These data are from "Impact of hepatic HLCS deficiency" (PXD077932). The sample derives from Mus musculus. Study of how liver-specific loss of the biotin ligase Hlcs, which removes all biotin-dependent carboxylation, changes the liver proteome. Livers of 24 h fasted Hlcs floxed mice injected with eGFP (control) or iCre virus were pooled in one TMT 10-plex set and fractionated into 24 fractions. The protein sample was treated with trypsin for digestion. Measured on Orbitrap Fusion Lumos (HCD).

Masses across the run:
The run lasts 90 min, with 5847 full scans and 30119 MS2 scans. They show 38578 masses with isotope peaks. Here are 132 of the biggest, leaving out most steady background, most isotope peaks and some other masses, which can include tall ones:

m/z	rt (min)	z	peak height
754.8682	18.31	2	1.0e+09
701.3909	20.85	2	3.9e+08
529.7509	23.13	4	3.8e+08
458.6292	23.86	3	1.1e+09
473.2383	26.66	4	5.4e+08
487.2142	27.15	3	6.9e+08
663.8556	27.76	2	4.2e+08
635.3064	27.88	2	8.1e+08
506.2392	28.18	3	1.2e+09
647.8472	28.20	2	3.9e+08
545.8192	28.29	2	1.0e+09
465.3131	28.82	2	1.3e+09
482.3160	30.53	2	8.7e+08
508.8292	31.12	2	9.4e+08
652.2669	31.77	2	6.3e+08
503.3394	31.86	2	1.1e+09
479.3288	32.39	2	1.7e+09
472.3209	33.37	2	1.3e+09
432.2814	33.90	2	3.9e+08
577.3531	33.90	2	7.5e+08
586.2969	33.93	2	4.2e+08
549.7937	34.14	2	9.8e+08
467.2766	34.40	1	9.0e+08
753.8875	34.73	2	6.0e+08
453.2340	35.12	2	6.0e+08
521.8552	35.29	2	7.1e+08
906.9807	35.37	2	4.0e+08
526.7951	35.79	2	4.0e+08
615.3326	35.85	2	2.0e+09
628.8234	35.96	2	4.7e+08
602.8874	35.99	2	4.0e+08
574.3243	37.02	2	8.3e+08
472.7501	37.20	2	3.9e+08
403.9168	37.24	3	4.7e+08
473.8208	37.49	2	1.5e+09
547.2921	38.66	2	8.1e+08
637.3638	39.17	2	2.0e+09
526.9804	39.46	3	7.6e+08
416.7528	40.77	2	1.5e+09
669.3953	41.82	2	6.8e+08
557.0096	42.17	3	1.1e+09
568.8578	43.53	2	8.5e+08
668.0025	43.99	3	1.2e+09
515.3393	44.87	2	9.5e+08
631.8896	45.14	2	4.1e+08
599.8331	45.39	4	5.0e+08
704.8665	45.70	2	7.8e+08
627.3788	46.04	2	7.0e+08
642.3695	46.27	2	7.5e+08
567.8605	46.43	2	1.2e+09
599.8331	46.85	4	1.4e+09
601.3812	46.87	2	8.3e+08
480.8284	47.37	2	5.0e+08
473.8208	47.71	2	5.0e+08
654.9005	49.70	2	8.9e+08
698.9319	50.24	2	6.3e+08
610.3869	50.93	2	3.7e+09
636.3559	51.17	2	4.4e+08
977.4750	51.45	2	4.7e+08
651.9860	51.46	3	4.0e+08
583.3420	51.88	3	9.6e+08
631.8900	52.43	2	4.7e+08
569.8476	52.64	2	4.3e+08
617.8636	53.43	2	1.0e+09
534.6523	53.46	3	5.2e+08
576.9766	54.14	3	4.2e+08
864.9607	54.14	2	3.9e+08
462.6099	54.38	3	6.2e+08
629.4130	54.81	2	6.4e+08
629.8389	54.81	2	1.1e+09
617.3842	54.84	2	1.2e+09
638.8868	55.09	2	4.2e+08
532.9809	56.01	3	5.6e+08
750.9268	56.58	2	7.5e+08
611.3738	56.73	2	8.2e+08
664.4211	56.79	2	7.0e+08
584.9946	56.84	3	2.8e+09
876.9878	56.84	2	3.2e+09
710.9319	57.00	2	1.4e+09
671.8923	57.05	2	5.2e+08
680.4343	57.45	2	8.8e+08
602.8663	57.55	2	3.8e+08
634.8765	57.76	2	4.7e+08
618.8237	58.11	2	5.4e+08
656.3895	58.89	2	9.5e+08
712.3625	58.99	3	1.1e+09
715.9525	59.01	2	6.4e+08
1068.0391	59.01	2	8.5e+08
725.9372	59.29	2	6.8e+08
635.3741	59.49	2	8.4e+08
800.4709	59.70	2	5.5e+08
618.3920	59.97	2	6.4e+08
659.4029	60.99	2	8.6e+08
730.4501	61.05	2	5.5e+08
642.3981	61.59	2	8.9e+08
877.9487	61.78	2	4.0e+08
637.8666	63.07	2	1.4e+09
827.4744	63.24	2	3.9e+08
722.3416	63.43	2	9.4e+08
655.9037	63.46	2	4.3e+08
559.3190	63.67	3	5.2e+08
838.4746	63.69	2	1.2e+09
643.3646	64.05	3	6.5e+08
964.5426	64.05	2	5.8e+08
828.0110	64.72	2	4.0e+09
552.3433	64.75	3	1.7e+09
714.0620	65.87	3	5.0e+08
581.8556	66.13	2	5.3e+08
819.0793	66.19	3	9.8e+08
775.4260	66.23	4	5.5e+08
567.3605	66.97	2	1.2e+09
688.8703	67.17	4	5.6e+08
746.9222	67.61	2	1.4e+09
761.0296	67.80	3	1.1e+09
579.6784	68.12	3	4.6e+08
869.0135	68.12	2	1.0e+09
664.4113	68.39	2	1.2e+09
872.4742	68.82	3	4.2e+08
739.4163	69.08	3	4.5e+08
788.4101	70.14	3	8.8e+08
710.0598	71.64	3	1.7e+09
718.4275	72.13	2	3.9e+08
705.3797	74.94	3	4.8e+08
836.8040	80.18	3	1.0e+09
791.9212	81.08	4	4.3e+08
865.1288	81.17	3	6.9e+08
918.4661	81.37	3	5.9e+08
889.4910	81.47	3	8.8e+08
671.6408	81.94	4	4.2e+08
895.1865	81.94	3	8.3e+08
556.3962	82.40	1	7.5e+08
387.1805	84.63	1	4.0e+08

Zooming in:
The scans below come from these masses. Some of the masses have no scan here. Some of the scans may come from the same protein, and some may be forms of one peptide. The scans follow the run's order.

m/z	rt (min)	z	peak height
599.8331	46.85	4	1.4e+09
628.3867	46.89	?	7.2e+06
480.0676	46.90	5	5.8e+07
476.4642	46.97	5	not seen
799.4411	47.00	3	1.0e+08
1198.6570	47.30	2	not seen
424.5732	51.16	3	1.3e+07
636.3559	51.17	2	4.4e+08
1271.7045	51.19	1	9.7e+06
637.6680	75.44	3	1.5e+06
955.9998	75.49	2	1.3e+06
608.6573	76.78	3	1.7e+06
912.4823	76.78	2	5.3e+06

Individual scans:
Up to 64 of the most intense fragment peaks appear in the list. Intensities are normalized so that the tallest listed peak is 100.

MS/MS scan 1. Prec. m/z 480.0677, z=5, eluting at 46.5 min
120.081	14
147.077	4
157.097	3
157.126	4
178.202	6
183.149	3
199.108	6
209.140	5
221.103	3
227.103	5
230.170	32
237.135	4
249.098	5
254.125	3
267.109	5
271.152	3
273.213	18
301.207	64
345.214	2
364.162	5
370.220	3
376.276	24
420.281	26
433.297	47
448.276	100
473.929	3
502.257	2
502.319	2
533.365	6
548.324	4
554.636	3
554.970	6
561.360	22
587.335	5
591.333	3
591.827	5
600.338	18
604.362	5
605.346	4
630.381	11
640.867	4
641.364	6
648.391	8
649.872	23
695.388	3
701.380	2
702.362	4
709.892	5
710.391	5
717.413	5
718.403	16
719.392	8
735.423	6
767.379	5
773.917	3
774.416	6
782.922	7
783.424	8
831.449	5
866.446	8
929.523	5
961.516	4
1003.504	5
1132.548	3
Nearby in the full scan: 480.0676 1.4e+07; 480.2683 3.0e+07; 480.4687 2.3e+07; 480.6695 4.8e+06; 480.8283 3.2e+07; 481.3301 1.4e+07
Putative peptide: (tmt)-AFLSSPEHVNRPINGN(deam)GK(tmt), probability 0.95
From: Glutathione S-transferase P 1 (Gstp1, P19157) (or a close relative)
Assignments: [(376.28, "y1+"), (433.30, "y2+"), (548.32, "y3+"), (605.35, "y4+"), (719.39, "y5+"), (929.52, "y7+"), (600.34, "y9++"), (649.87, "y10++"), (718.40, "y11++"), (831.45, "y13++"), (554.64, "y13+++"), (301.21, "b1+"), (448.28, "b2+"), (561.36, "b3+"), (648.39, "b4+"), (735.42, "b5+"), (961.52, "b7+"), (782.92, "b12++"), (587.34, "y4-H2O+"), (702.36, "y5-NH3+"), (591.83, "y9-NH3++"), (641.36, "y10-NH3++"), (709.89, "y11-NH3++"), (866.45, "y14-NH3++"), (630.38, "b4-H2O+"), (717.41, "b5-H2O+"), (773.92, "b12-H2O++"), (774.42, "b12-NH3++"), (273.21, "a1+"), (420.28, "a2+"), (533.37, "a3+"), (199.11, "internal PE-CO"), (209.14, "internal HV-CO"), (227.10, "internal PE"), (237.14, "internal HV"), (249.10, "internal EH-H2O"), (267.11, "internal EH"), (271.15, "internal NR"), (364.16, "internal PEH"), (370.22, "internal VNR"), (120.08, "imm. F"), (230.17, "tag ion"), (554.97, "y13+++ iso1"), (710.39, "y11-NH3++ iso1"), (783.42, "b12++ iso1")]

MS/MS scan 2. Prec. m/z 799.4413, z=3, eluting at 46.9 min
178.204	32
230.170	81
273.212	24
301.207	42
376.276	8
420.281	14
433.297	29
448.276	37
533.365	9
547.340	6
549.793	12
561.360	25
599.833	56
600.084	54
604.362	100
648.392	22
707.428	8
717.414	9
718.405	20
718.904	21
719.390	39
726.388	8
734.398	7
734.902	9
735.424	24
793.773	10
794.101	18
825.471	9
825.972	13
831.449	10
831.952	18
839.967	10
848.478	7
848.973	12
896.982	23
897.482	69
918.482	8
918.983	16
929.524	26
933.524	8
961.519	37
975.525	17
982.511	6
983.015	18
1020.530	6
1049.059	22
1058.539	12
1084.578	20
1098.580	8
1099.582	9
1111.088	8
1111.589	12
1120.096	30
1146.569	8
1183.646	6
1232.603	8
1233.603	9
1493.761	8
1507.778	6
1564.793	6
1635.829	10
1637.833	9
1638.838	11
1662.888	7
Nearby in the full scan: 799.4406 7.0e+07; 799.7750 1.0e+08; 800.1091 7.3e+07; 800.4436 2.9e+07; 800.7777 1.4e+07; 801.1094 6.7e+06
The same neutral mass as scan 1, in a different charge state and at about the same time. A modification may sit on another residue here, which would move the fragments between the two sites. Recurring here: that scan's b5+, b7+, y1+, y2+, y5+, y7+, y11++ and y13++.
Putative peptide: (tmt)-AFLSSPEHVNRPIN(deam)GNGK(tmt), probability 0.90
From: Glutathione S-transferase P 1 (Gstp1, P19157) (or a close relative)
Assignments: [(376.28, "y1+"), (433.30, "y2+"), (547.34, "y3+"), (604.36, "y4+"), (719.39, "y5+"), (929.52, "y7+"), (718.41, "y11++"), (831.45, "y13++"), (918.48, "y15++"), (301.21, "b1+"), (448.28, "b2+"), (561.36, "b3+"), (648.39, "b4+"), (735.42, "b5+"), (961.52, "b7+"), (1098.58, "b8+"), (549.79, "b8++"), (734.40, "b11++"), (896.98, "b14++"), (982.51, "b16++"), (717.41, "b5-H2O+"), (273.21, "a1+"), (420.28, "a2+"), (533.37, "a3+"), (707.43, "a5+"), (933.52, "a7+"), (793.77, "precursor-NH3+++"), (230.17, "tag ion"), (718.90, "y11++ iso1"), (734.90, "b11++ iso1"), (794.10, "precursor-NH3+++ iso1"), (831.95, "y13++ iso1"), (918.98, "y15++ iso1"), (1099.58, "b8+ iso1")]

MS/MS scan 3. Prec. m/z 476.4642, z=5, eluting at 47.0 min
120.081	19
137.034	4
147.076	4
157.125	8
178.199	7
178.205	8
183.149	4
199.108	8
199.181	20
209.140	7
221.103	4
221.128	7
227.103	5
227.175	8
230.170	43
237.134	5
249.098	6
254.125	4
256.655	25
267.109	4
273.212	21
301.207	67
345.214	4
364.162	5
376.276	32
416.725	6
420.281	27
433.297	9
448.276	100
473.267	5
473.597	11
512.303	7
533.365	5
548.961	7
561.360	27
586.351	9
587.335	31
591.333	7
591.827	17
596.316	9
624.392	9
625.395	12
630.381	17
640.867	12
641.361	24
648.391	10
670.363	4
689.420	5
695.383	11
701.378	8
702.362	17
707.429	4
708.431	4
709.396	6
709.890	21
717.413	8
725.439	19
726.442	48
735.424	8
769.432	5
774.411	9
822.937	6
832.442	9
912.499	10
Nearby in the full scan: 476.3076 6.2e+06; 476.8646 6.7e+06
Against scan 2, this peptide measures about 18.02 Da lighter. The peaks in common include scan 2's b1+, b2+, b3+, b4+, b5+, y1+ and y2+. Moved by the same mass, divided by the ion's charge: that scan's y5+ to 701.38, y11++ to 709.40.
Putative peptide: (tmt)-AFLSSPEHVNRPINGN(-nh3)GK(tmt), probability 0.50; alternatively (tmt)-AFLSSPEHVN(-nh3)RPINGNGK(tmt), probability 0.15; alternatively (tmt)-AFLSSPEHVNRPIN(-nh3)GNGK(tmt), probability 0.05; alternatively something else, probability 0.30
From: Glutathione S-transferase P 1 (Gstp1, P19157) (or a close relative), if the peptide is right
Assignments for the first candidate: [(376.28, "y1+"), (433.30, "y2+"), (587.34, "y4+"), (701.38, "y5+"), (591.33, "y9++"), (640.87, "y10++"), (709.40, "y11++"), (473.27, "y11+++"), (301.21, "b1+"), (448.28, "b2+"), (561.36, "b3+"), (648.39, "b4+"), (735.42, "b5+"), (512.30, "y3-H2O+"), (630.38, "b4-H2O+"), (717.41, "b5-H2O+"), (774.41, "b12-NH3++"), (273.21, "a1+"), (420.28, "a2+"), (533.37, "a3+"), (707.43, "a5+"), (199.11, "internal PE-CO"), (209.14, "internal HV-CO"), (227.10, "internal PE"), (237.13, "internal HV"), (249.10, "internal EH-H2O"), (267.11, "internal EH"), (364.16, "internal PEH"), (120.08, "imm. F"), (230.17, "tag ion")]

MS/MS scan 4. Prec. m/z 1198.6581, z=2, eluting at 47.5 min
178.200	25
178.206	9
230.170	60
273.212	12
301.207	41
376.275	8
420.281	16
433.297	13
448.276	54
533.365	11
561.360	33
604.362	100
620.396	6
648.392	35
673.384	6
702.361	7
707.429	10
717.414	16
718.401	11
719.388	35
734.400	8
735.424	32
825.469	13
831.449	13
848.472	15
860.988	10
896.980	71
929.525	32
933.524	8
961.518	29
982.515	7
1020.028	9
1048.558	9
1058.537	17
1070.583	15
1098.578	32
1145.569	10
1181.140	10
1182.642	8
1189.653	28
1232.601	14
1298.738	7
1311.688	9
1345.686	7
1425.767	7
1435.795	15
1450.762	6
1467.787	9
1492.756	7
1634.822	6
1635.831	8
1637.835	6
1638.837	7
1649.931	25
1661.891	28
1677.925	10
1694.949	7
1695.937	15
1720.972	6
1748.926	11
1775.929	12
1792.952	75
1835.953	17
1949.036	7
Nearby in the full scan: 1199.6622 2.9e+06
Same neutral mass as scan 2, in a different charge state. Recurring here: scan 2's b16++, y1+, y2+, y4+, y5+, y7+, y11++ and y13++.
Putative peptide: (tmt)-AFLSSPEHVNRPIN(deam)GNGK(tmt), probability 0.99
From: Glutathione S-transferase P 1 (Gstp1, P19157) (or a close relative)
Assignments: [(376.28, "y1+"), (433.30, "y2+"), (604.36, "y4+"), (719.39, "y5+"), (929.53, "y7+"), (1298.74, "y10+"), (1435.80, "y11+"), (718.40, "y11++"), (1661.89, "y13+"), (831.45, "y13++"), (1748.93, "y14+"), (1835.95, "y15+"), (1949.04, "y16+"), (1048.56, "y17++"), (301.21, "b1+"), (448.28, "b2+"), (561.36, "b3+"), (648.39, "b4+"), (735.42, "b5+"), (961.52, "b7+"), (1098.58, "b8+"), (1311.69, "b10+"), (1467.79, "b11+"), (734.40, "b11++"), (1677.93, "b13+"), (1792.95, "b14+"), (896.98, "b14++"), (982.52, "b16++"), (702.36, "y5-NH3+"), (1182.64, "y9-NH3+"), (717.41, "b5-H2O+"), (1450.76, "b11-NH3+"), (1775.93, "b14-NH3+"), (273.21, "a1+"), (420.28, "a2+"), (533.37, "a3+"), (620.40, "a4+"), (707.43, "a5+"), (933.52, "a7+"), (1070.58, "a8+"), (1649.93, "a13+"), (1189.65, "precursor-H2O++"), (230.17, "tag ion")]

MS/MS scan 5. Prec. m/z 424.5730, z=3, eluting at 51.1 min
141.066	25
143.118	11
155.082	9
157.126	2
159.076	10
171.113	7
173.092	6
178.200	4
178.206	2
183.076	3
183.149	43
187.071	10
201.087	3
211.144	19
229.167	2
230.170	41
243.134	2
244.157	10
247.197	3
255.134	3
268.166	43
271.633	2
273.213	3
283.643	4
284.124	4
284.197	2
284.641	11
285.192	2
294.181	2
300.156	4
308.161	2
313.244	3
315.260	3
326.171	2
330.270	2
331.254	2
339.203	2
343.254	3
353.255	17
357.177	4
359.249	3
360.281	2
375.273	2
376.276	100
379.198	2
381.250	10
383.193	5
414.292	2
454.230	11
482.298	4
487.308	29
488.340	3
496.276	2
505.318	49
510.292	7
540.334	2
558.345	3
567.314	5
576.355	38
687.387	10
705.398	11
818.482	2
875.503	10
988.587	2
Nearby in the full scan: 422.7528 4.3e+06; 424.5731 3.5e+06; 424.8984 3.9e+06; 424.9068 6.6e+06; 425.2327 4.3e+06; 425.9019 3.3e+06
Putative peptide: ADPLGLEAEK(tmt), probability 0.99
From: Cytosolic 10-formyltetrahydrofolate dehydrogenase (Aldh1l1, Q8R0Y6)
Assignments: [(376.28, "y1+"), (505.32, "y2+"), (576.36, "y3+"), (705.40, "y4+"), (818.48, "y5+"), (875.50, "y6+"), (988.59, "y7+"), (187.07, "b2+"), (284.12, "b3+"), (454.23, "b5+"), (567.31, "b6+"), (359.25, "y1-NH3+"), (487.31, "y2-H2O+"), (244.16, "y2-H2O++"), (558.35, "y3-H2O+"), (687.39, "y4-H2O+"), (379.20, "b4-H2O+"), (159.08, "a2+"), (143.12, "internal LG-CO"), (171.11, "internal LG"), (173.09, "internal EA-CO"), (183.08, "internal EA-H2O"), (183.15, "internal PL-CO"), (201.09, "internal EA"), (211.14, "internal PL"), (243.13, "internal LE"), (268.17, "internal PLG"), (284.20, "internal LGL"), (300.16, "internal GLE"), (326.17, "internal DPL"), (381.25, "internal PLGL"), (383.19, "internal DPLG"), (510.29, "internal PLGLE"), (230.17, "tag ion")]

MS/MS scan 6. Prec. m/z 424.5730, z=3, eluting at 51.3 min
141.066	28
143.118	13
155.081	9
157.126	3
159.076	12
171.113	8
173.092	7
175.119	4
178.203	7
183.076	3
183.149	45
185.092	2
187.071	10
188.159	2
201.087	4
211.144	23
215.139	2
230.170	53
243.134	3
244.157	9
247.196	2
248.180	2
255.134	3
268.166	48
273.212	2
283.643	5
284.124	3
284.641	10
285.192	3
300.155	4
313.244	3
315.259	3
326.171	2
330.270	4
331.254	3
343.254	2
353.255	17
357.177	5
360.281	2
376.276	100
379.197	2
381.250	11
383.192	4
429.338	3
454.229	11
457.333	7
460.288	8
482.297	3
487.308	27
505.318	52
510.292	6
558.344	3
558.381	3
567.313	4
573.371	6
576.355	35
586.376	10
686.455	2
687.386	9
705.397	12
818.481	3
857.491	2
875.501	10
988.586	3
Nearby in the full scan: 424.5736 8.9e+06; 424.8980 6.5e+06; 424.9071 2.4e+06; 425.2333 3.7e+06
The same precursor as scan 5 and at about the same time. Recurring here: that scan's b6+, y1+, y2+, y3+, y4+, y5+, y6+ and y7+.
Putative peptide: ADPLGLEAEK(tmt), probability 0.99
From: Cytosolic 10-formyltetrahydrofolate dehydrogenase (Aldh1l1, Q8R0Y6)
Assignments: [(376.28, "y1+"), (505.32, "y2+"), (576.36, "y3+"), (705.40, "y4+"), (818.48, "y5+"), (875.50, "y6+"), (988.59, "y7+"), (187.07, "b2+"), (284.12, "b3+"), (454.23, "b5+"), (567.31, "b6+"), (487.31, "y2-H2O+"), (244.16, "y2-H2O++"), (558.34, "y3-H2O+"), (687.39, "y4-H2O+"), (857.49, "y6-H2O+"), (379.20, "b4-H2O+"), (159.08, "a2+"), (143.12, "internal LG-CO"), (171.11, "internal LG"), (173.09, "internal EA-CO"), (183.08, "internal EA-H2O"), (183.15, "internal PL-CO"), (201.09, "internal EA"), (211.14, "internal PL"), (215.14, "internal LE-CO"), (243.13, "internal LE"), (268.17, "internal PLG"), (300.16, "internal GLE"), (326.17, "internal DPL"), (381.25, "internal PLGL"), (383.19, "internal DPLG"), (510.29, "internal PLGLE"), (230.17, "tag ion")]

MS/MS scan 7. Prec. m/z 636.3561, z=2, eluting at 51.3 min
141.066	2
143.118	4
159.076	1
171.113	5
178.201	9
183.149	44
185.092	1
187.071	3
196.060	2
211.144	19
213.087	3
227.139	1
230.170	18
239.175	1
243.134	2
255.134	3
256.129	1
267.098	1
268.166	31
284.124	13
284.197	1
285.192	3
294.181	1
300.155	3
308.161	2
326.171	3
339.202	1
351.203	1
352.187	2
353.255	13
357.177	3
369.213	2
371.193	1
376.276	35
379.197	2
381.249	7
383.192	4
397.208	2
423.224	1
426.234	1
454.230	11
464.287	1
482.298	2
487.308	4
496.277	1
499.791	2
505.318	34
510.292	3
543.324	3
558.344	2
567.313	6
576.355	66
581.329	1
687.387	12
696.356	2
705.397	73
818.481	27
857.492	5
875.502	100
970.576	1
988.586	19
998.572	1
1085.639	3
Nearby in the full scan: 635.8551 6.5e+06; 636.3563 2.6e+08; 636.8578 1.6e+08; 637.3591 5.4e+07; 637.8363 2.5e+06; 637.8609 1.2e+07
Same neutral mass as scan 5, at another charge and at about the same time. The peaks in common include scan 5's b6+, y1+, y2+, y3+, y4+, y5+, y6+ and y7+.
Putative peptide: ADPLGLEAEK(tmt), probability 0.99
From: Cytosolic 10-formyltetrahydrofolate dehydrogenase (Aldh1l1, Q8R0Y6)
Assignments: [(376.28, "y1+"), (505.32, "y2+"), (576.36, "y3+"), (705.40, "y4+"), (818.48, "y5+"), (875.50, "y6+"), (988.59, "y7+"), (1085.64, "y8+"), (543.32, "y8++"), (187.07, "b2+"), (284.12, "b3+"), (397.21, "b4+"), (454.23, "b5+"), (567.31, "b6+"), (696.36, "b7+"), (487.31, "y2-H2O+"), (558.34, "y3-H2O+"), (687.39, "y4-H2O+"), (857.49, "y6-H2O+"), (970.58, "y7-H2O+"), (379.20, "b4-H2O+"), (159.08, "a2+"), (256.13, "a3+"), (369.21, "a4+"), (426.23, "a5+"), (143.12, "internal LG-CO"), (171.11, "internal LG"), (183.15, "internal PL-CO"), (185.09, "internal DP-CO"), (211.14, "internal PL"), (213.09, "internal DP"), (243.13, "internal LE"), (268.17, "internal PLG"), (284.20, "internal LGL"), (300.16, "internal GLE"), (326.17, "internal DPL"), (371.19, "internal GLEA"), (381.25, "internal PLGL"), (383.19, "internal DPLG"), (510.29, "internal PLGLE"), (581.33, "internal PLGLEA"), (230.17, "tag ion")]

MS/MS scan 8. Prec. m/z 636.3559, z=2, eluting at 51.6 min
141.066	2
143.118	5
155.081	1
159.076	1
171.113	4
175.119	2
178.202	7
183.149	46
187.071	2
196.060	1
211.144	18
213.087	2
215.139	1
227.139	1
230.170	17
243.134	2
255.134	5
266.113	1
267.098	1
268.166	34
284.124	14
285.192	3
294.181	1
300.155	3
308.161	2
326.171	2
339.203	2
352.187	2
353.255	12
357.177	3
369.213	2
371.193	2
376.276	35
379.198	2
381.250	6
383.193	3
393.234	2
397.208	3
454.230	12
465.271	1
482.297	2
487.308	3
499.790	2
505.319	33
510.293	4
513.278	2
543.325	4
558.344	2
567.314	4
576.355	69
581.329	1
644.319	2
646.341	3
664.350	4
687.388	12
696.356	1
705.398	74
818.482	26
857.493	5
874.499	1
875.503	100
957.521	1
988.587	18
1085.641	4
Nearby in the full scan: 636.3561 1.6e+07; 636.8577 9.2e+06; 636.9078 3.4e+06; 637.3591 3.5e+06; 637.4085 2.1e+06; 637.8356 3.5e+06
Same neutral mass as scan 5, in a different charge state. Shared peaks include scan 5's b6+, y1+, y2+, y3+, y4+, y5+, y6+ and y7+.
Putative peptide: ADPLGLEAEK(tmt), probability 0.99
From: Cytosolic 10-formyltetrahydrofolate dehydrogenase (Aldh1l1, Q8R0Y6)
Assignments: [(376.28, "y1+"), (505.32, "y2+"), (576.36, "y3+"), (705.40, "y4+"), (818.48, "y5+"), (875.50, "y6+"), (988.59, "y7+"), (1085.64, "y8+"), (543.33, "y8++"), (187.07, "b2+"), (284.12, "b3+"), (397.21, "b4+"), (454.23, "b5+"), (567.31, "b6+"), (696.36, "b7+"), (487.31, "y2-H2O+"), (558.34, "y3-H2O+"), (687.39, "y4-H2O+"), (857.49, "y6-H2O+"), (266.11, "b3-H2O+"), (379.20, "b4-H2O+"), (159.08, "a2+"), (369.21, "a4+"), (143.12, "internal LG-CO"), (171.11, "internal LG"), (183.15, "internal PL-CO"), (211.14, "internal PL"), (213.09, "internal DP"), (215.14, "internal LE-CO"), (243.13, "internal LE"), (268.17, "internal PLG"), (300.16, "internal GLE"), (326.17, "internal DPL"), (371.19, "internal GLEA"), (381.25, "internal PLGL"), (383.19, "internal DPLG"), (510.29, "internal PLGLE"), (581.33, "internal PLGLEA"), (230.17, "tag ion")]

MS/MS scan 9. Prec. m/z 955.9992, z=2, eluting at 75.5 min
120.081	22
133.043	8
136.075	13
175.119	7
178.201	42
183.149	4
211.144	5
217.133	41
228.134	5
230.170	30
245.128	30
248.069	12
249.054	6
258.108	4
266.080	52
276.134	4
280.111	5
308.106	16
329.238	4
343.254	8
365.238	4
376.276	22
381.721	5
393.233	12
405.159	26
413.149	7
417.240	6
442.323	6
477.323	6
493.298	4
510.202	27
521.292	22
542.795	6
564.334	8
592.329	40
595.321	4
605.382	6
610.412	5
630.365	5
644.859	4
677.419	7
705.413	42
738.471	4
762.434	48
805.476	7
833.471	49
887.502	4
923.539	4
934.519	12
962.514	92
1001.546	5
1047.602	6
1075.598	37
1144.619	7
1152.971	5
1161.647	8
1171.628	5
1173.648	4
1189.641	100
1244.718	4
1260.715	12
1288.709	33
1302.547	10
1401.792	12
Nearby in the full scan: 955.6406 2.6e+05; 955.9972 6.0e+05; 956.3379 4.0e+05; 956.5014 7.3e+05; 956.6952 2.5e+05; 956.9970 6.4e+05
Putative peptide: (tmt)-YQALGAELNVLPFC(cam)S, probability 0.99
From: Cytosolic 10-formyltetrahydrofolate dehydrogenase (Aldh1l1, Q8R0Y6)
Assignments: [(266.08, "y2+"), (413.15, "y3+"), (510.20, "y4+"), (393.23, "b1+"), (521.29, "b2+"), (592.33, "b3+"), (705.41, "b4+"), (762.43, "b5+"), (833.47, "b6+"), (962.51, "b7+"), (1075.60, "b8+"), (1189.64, "b9+"), (1288.71, "b10+"), (1401.79, "b11+"), (248.07, "y2-H2O+"), (1171.63, "b9-H2O+"), (365.24, "a1+"), (493.30, "a2+"), (564.33, "a3+"), (677.42, "a4+"), (805.48, "a6+"), (934.52, "a7+"), (1047.60, "a8+"), (1161.65, "a9+"), (1260.72, "a10+"), (183.15, "internal LP-CO"), (211.14, "internal LP"), (217.13, "internal PF-CO"), (228.13, "internal LN"), (245.13, "internal PF"), (258.11, "internal GAE"), (280.11, "internal FC(cam)-CO"), (308.11, "internal FC(cam)"), (405.16, "internal PFC(cam)"), (120.08, "imm. F"), (133.04, "imm. C(cam)"), (136.08, "imm. Y"), (230.17, "tag ion")]

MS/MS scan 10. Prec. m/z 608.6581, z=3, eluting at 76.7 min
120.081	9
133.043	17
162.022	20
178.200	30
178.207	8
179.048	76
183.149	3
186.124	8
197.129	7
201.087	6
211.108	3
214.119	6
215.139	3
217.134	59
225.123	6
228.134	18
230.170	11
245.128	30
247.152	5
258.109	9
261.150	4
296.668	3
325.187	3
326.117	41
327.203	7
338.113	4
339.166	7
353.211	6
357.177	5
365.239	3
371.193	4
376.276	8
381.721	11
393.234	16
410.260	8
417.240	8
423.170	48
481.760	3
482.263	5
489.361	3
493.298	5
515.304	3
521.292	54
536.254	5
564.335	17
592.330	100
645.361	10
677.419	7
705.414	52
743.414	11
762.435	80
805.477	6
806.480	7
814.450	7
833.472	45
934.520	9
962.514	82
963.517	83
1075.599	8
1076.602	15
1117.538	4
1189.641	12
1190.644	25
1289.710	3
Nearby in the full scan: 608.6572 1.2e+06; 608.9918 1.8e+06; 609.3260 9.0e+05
Compared with scan 9, this peptide measures about 87.03 Da lighter. Shared peaks include scan 9's b2+, b3+, b4+, b5+, b6+, b7+, b8+ and b9+. Shifted by that mass: scan 9's y2+ to 179.05 (y1+ here), y3+ to 326.12 (y2+ here), y4+ to 423.17 (y3+ here).
Putative peptide: (tmt)-YQALGAELNVLPFC(cam), probability 0.99
From: Cytosolic 10-formyltetrahydrofolate dehydrogenase (Aldh1l1, Q8R0Y6)
Assignments: [(179.05, "y1+"), (326.12, "y2+"), (423.17, "y3+"), (536.25, "y4+"), (393.23, "b1+"), (521.29, "b2+"), (592.33, "b3+"), (705.41, "b4+"), (762.44, "b5+"), (833.47, "b6+"), (962.51, "b7+"), (1075.60, "b8+"), (1189.64, "b9+"), (365.24, "a1+"), (493.30, "a2+"), (564.34, "a3+"), (677.42, "a4+"), (805.48, "a6+"), (934.52, "a7+"), (186.12, "internal NV-CO"), (201.09, "internal AE"), (214.12, "internal NV"), (217.13, "internal PF-CO"), (228.13, "internal LN"), (245.13, "internal PF"), (258.11, "internal GAE"), (327.20, "internal LNV"), (339.17, "internal ELN-H2O"), (357.18, "internal ELN"), (371.19, "internal LGAE"), (120.08, "imm. F"), (133.04, "imm. C(cam)"), (230.17, "tag ion"), (963.52, "b7+ iso1")]

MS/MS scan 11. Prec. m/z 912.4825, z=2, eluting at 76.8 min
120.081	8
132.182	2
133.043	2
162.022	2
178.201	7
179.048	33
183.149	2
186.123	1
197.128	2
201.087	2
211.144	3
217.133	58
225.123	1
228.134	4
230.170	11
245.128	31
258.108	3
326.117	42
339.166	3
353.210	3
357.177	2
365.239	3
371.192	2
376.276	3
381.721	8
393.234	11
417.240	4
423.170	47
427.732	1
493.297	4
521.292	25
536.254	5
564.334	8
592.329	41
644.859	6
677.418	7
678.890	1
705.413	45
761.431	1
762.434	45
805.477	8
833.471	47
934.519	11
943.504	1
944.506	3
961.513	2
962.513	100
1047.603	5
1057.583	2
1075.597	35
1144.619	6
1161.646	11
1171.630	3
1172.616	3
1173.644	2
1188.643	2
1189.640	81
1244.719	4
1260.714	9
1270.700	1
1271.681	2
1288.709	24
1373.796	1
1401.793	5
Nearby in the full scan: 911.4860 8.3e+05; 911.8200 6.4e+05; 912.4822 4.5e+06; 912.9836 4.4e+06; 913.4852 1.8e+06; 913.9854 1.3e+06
Same neutral mass as scan 10, at another charge and at about the same time. The peaks in common include scan 10's b6+, b7+, b8+, b9+, y1+, y2+, y3+ and y4+.
Putative peptide: (tmt)-YQALGAELNVLPFC(cam), probability 0.99
From: Cytosolic 10-formyltetrahydrofolate dehydrogenase (Aldh1l1, Q8R0Y6)
Assignments: [(179.05, "y1+"), (326.12, "y2+"), (423.17, "y3+"), (536.25, "y4+"), (393.23, "b1+"), (521.29, "b2+"), (592.33, "b3+"), (705.41, "b4+"), (762.43, "b5+"), (833.47, "b6+"), (962.51, "b7+"), (1075.60, "b8+"), (1189.64, "b9+"), (1288.71, "b10+"), (1401.79, "b11+"), (944.51, "b7-H2O+"), (1057.58, "b8-H2O+"), (1171.63, "b9-H2O+"), (1172.62, "b9-NH3+"), (1270.70, "b10-H2O+"), (1271.68, "b10-NH3+"), (365.24, "a1+"), (493.30, "a2+"), (564.33, "a3+"), (677.42, "a4+"), (805.48, "a6+"), (934.52, "a7+"), (1047.60, "a8+"), (1161.65, "a9+"), (1260.71, "a10+"), (1373.80, "a11+"), (183.15, "internal LP-CO"), (201.09, "internal AE"), (211.14, "internal LP"), (217.13, "internal PF-CO"), (228.13, "internal LN"), (245.13, "internal PF"), (258.11, "internal GAE"), (339.17, "internal ELN-H2O"), (357.18, "internal ELN"), (371.19, "internal LGAE"), (120.08, "imm. F"), (133.04, "imm. C(cam)"), (230.17, "tag ion")]

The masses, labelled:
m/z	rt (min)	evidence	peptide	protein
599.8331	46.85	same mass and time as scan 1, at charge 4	(tmt)-AFLSSPEHVNRPINGN(deam)GK(tmt)	Gstp1 (or a close relative)
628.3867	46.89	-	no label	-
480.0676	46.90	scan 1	(tmt)-AFLSSPEHVNRPINGN(deam)GK(tmt)	Gstp1 (or a close relative)
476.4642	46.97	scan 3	(tmt)-AFLSSPEHVNRPINGN(-nh3)GK(tmt) (uncertain)	Gstp1 (or a close relative), if the peptide is right
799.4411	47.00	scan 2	(tmt)-AFLSSPEHVNRPIN(deam)GNGK(tmt)	Gstp1 (or a close relative)
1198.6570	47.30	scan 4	(tmt)-AFLSSPEHVNRPIN(deam)GNGK(tmt)	Gstp1 (or a close relative)
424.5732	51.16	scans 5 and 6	ADPLGLEAEK(tmt)	Aldh1l1
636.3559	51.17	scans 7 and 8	ADPLGLEAEK(tmt)	Aldh1l1
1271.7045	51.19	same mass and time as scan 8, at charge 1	ADPLGLEAEK(tmt)	Aldh1l1
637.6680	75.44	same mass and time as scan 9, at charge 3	(tmt)-YQALGAELNVLPFC(cam)S	Aldh1l1
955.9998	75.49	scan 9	(tmt)-YQALGAELNVLPFC(cam)S	Aldh1l1
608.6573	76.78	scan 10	(tmt)-YQALGAELNVLPFC(cam)	Aldh1l1
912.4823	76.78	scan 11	(tmt)-YQALGAELNVLPFC(cam)	Aldh1l1

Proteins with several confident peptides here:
- Scans 5, 6, 7, 8, 9, 10 and 11: 3 peptides of Cytosolic 10-formyltetrahydrofolate dehydrogenase (Aldh1l1, Q8R0Y6). These scans cover residues 39-48 and 73-87 of its 902 residues.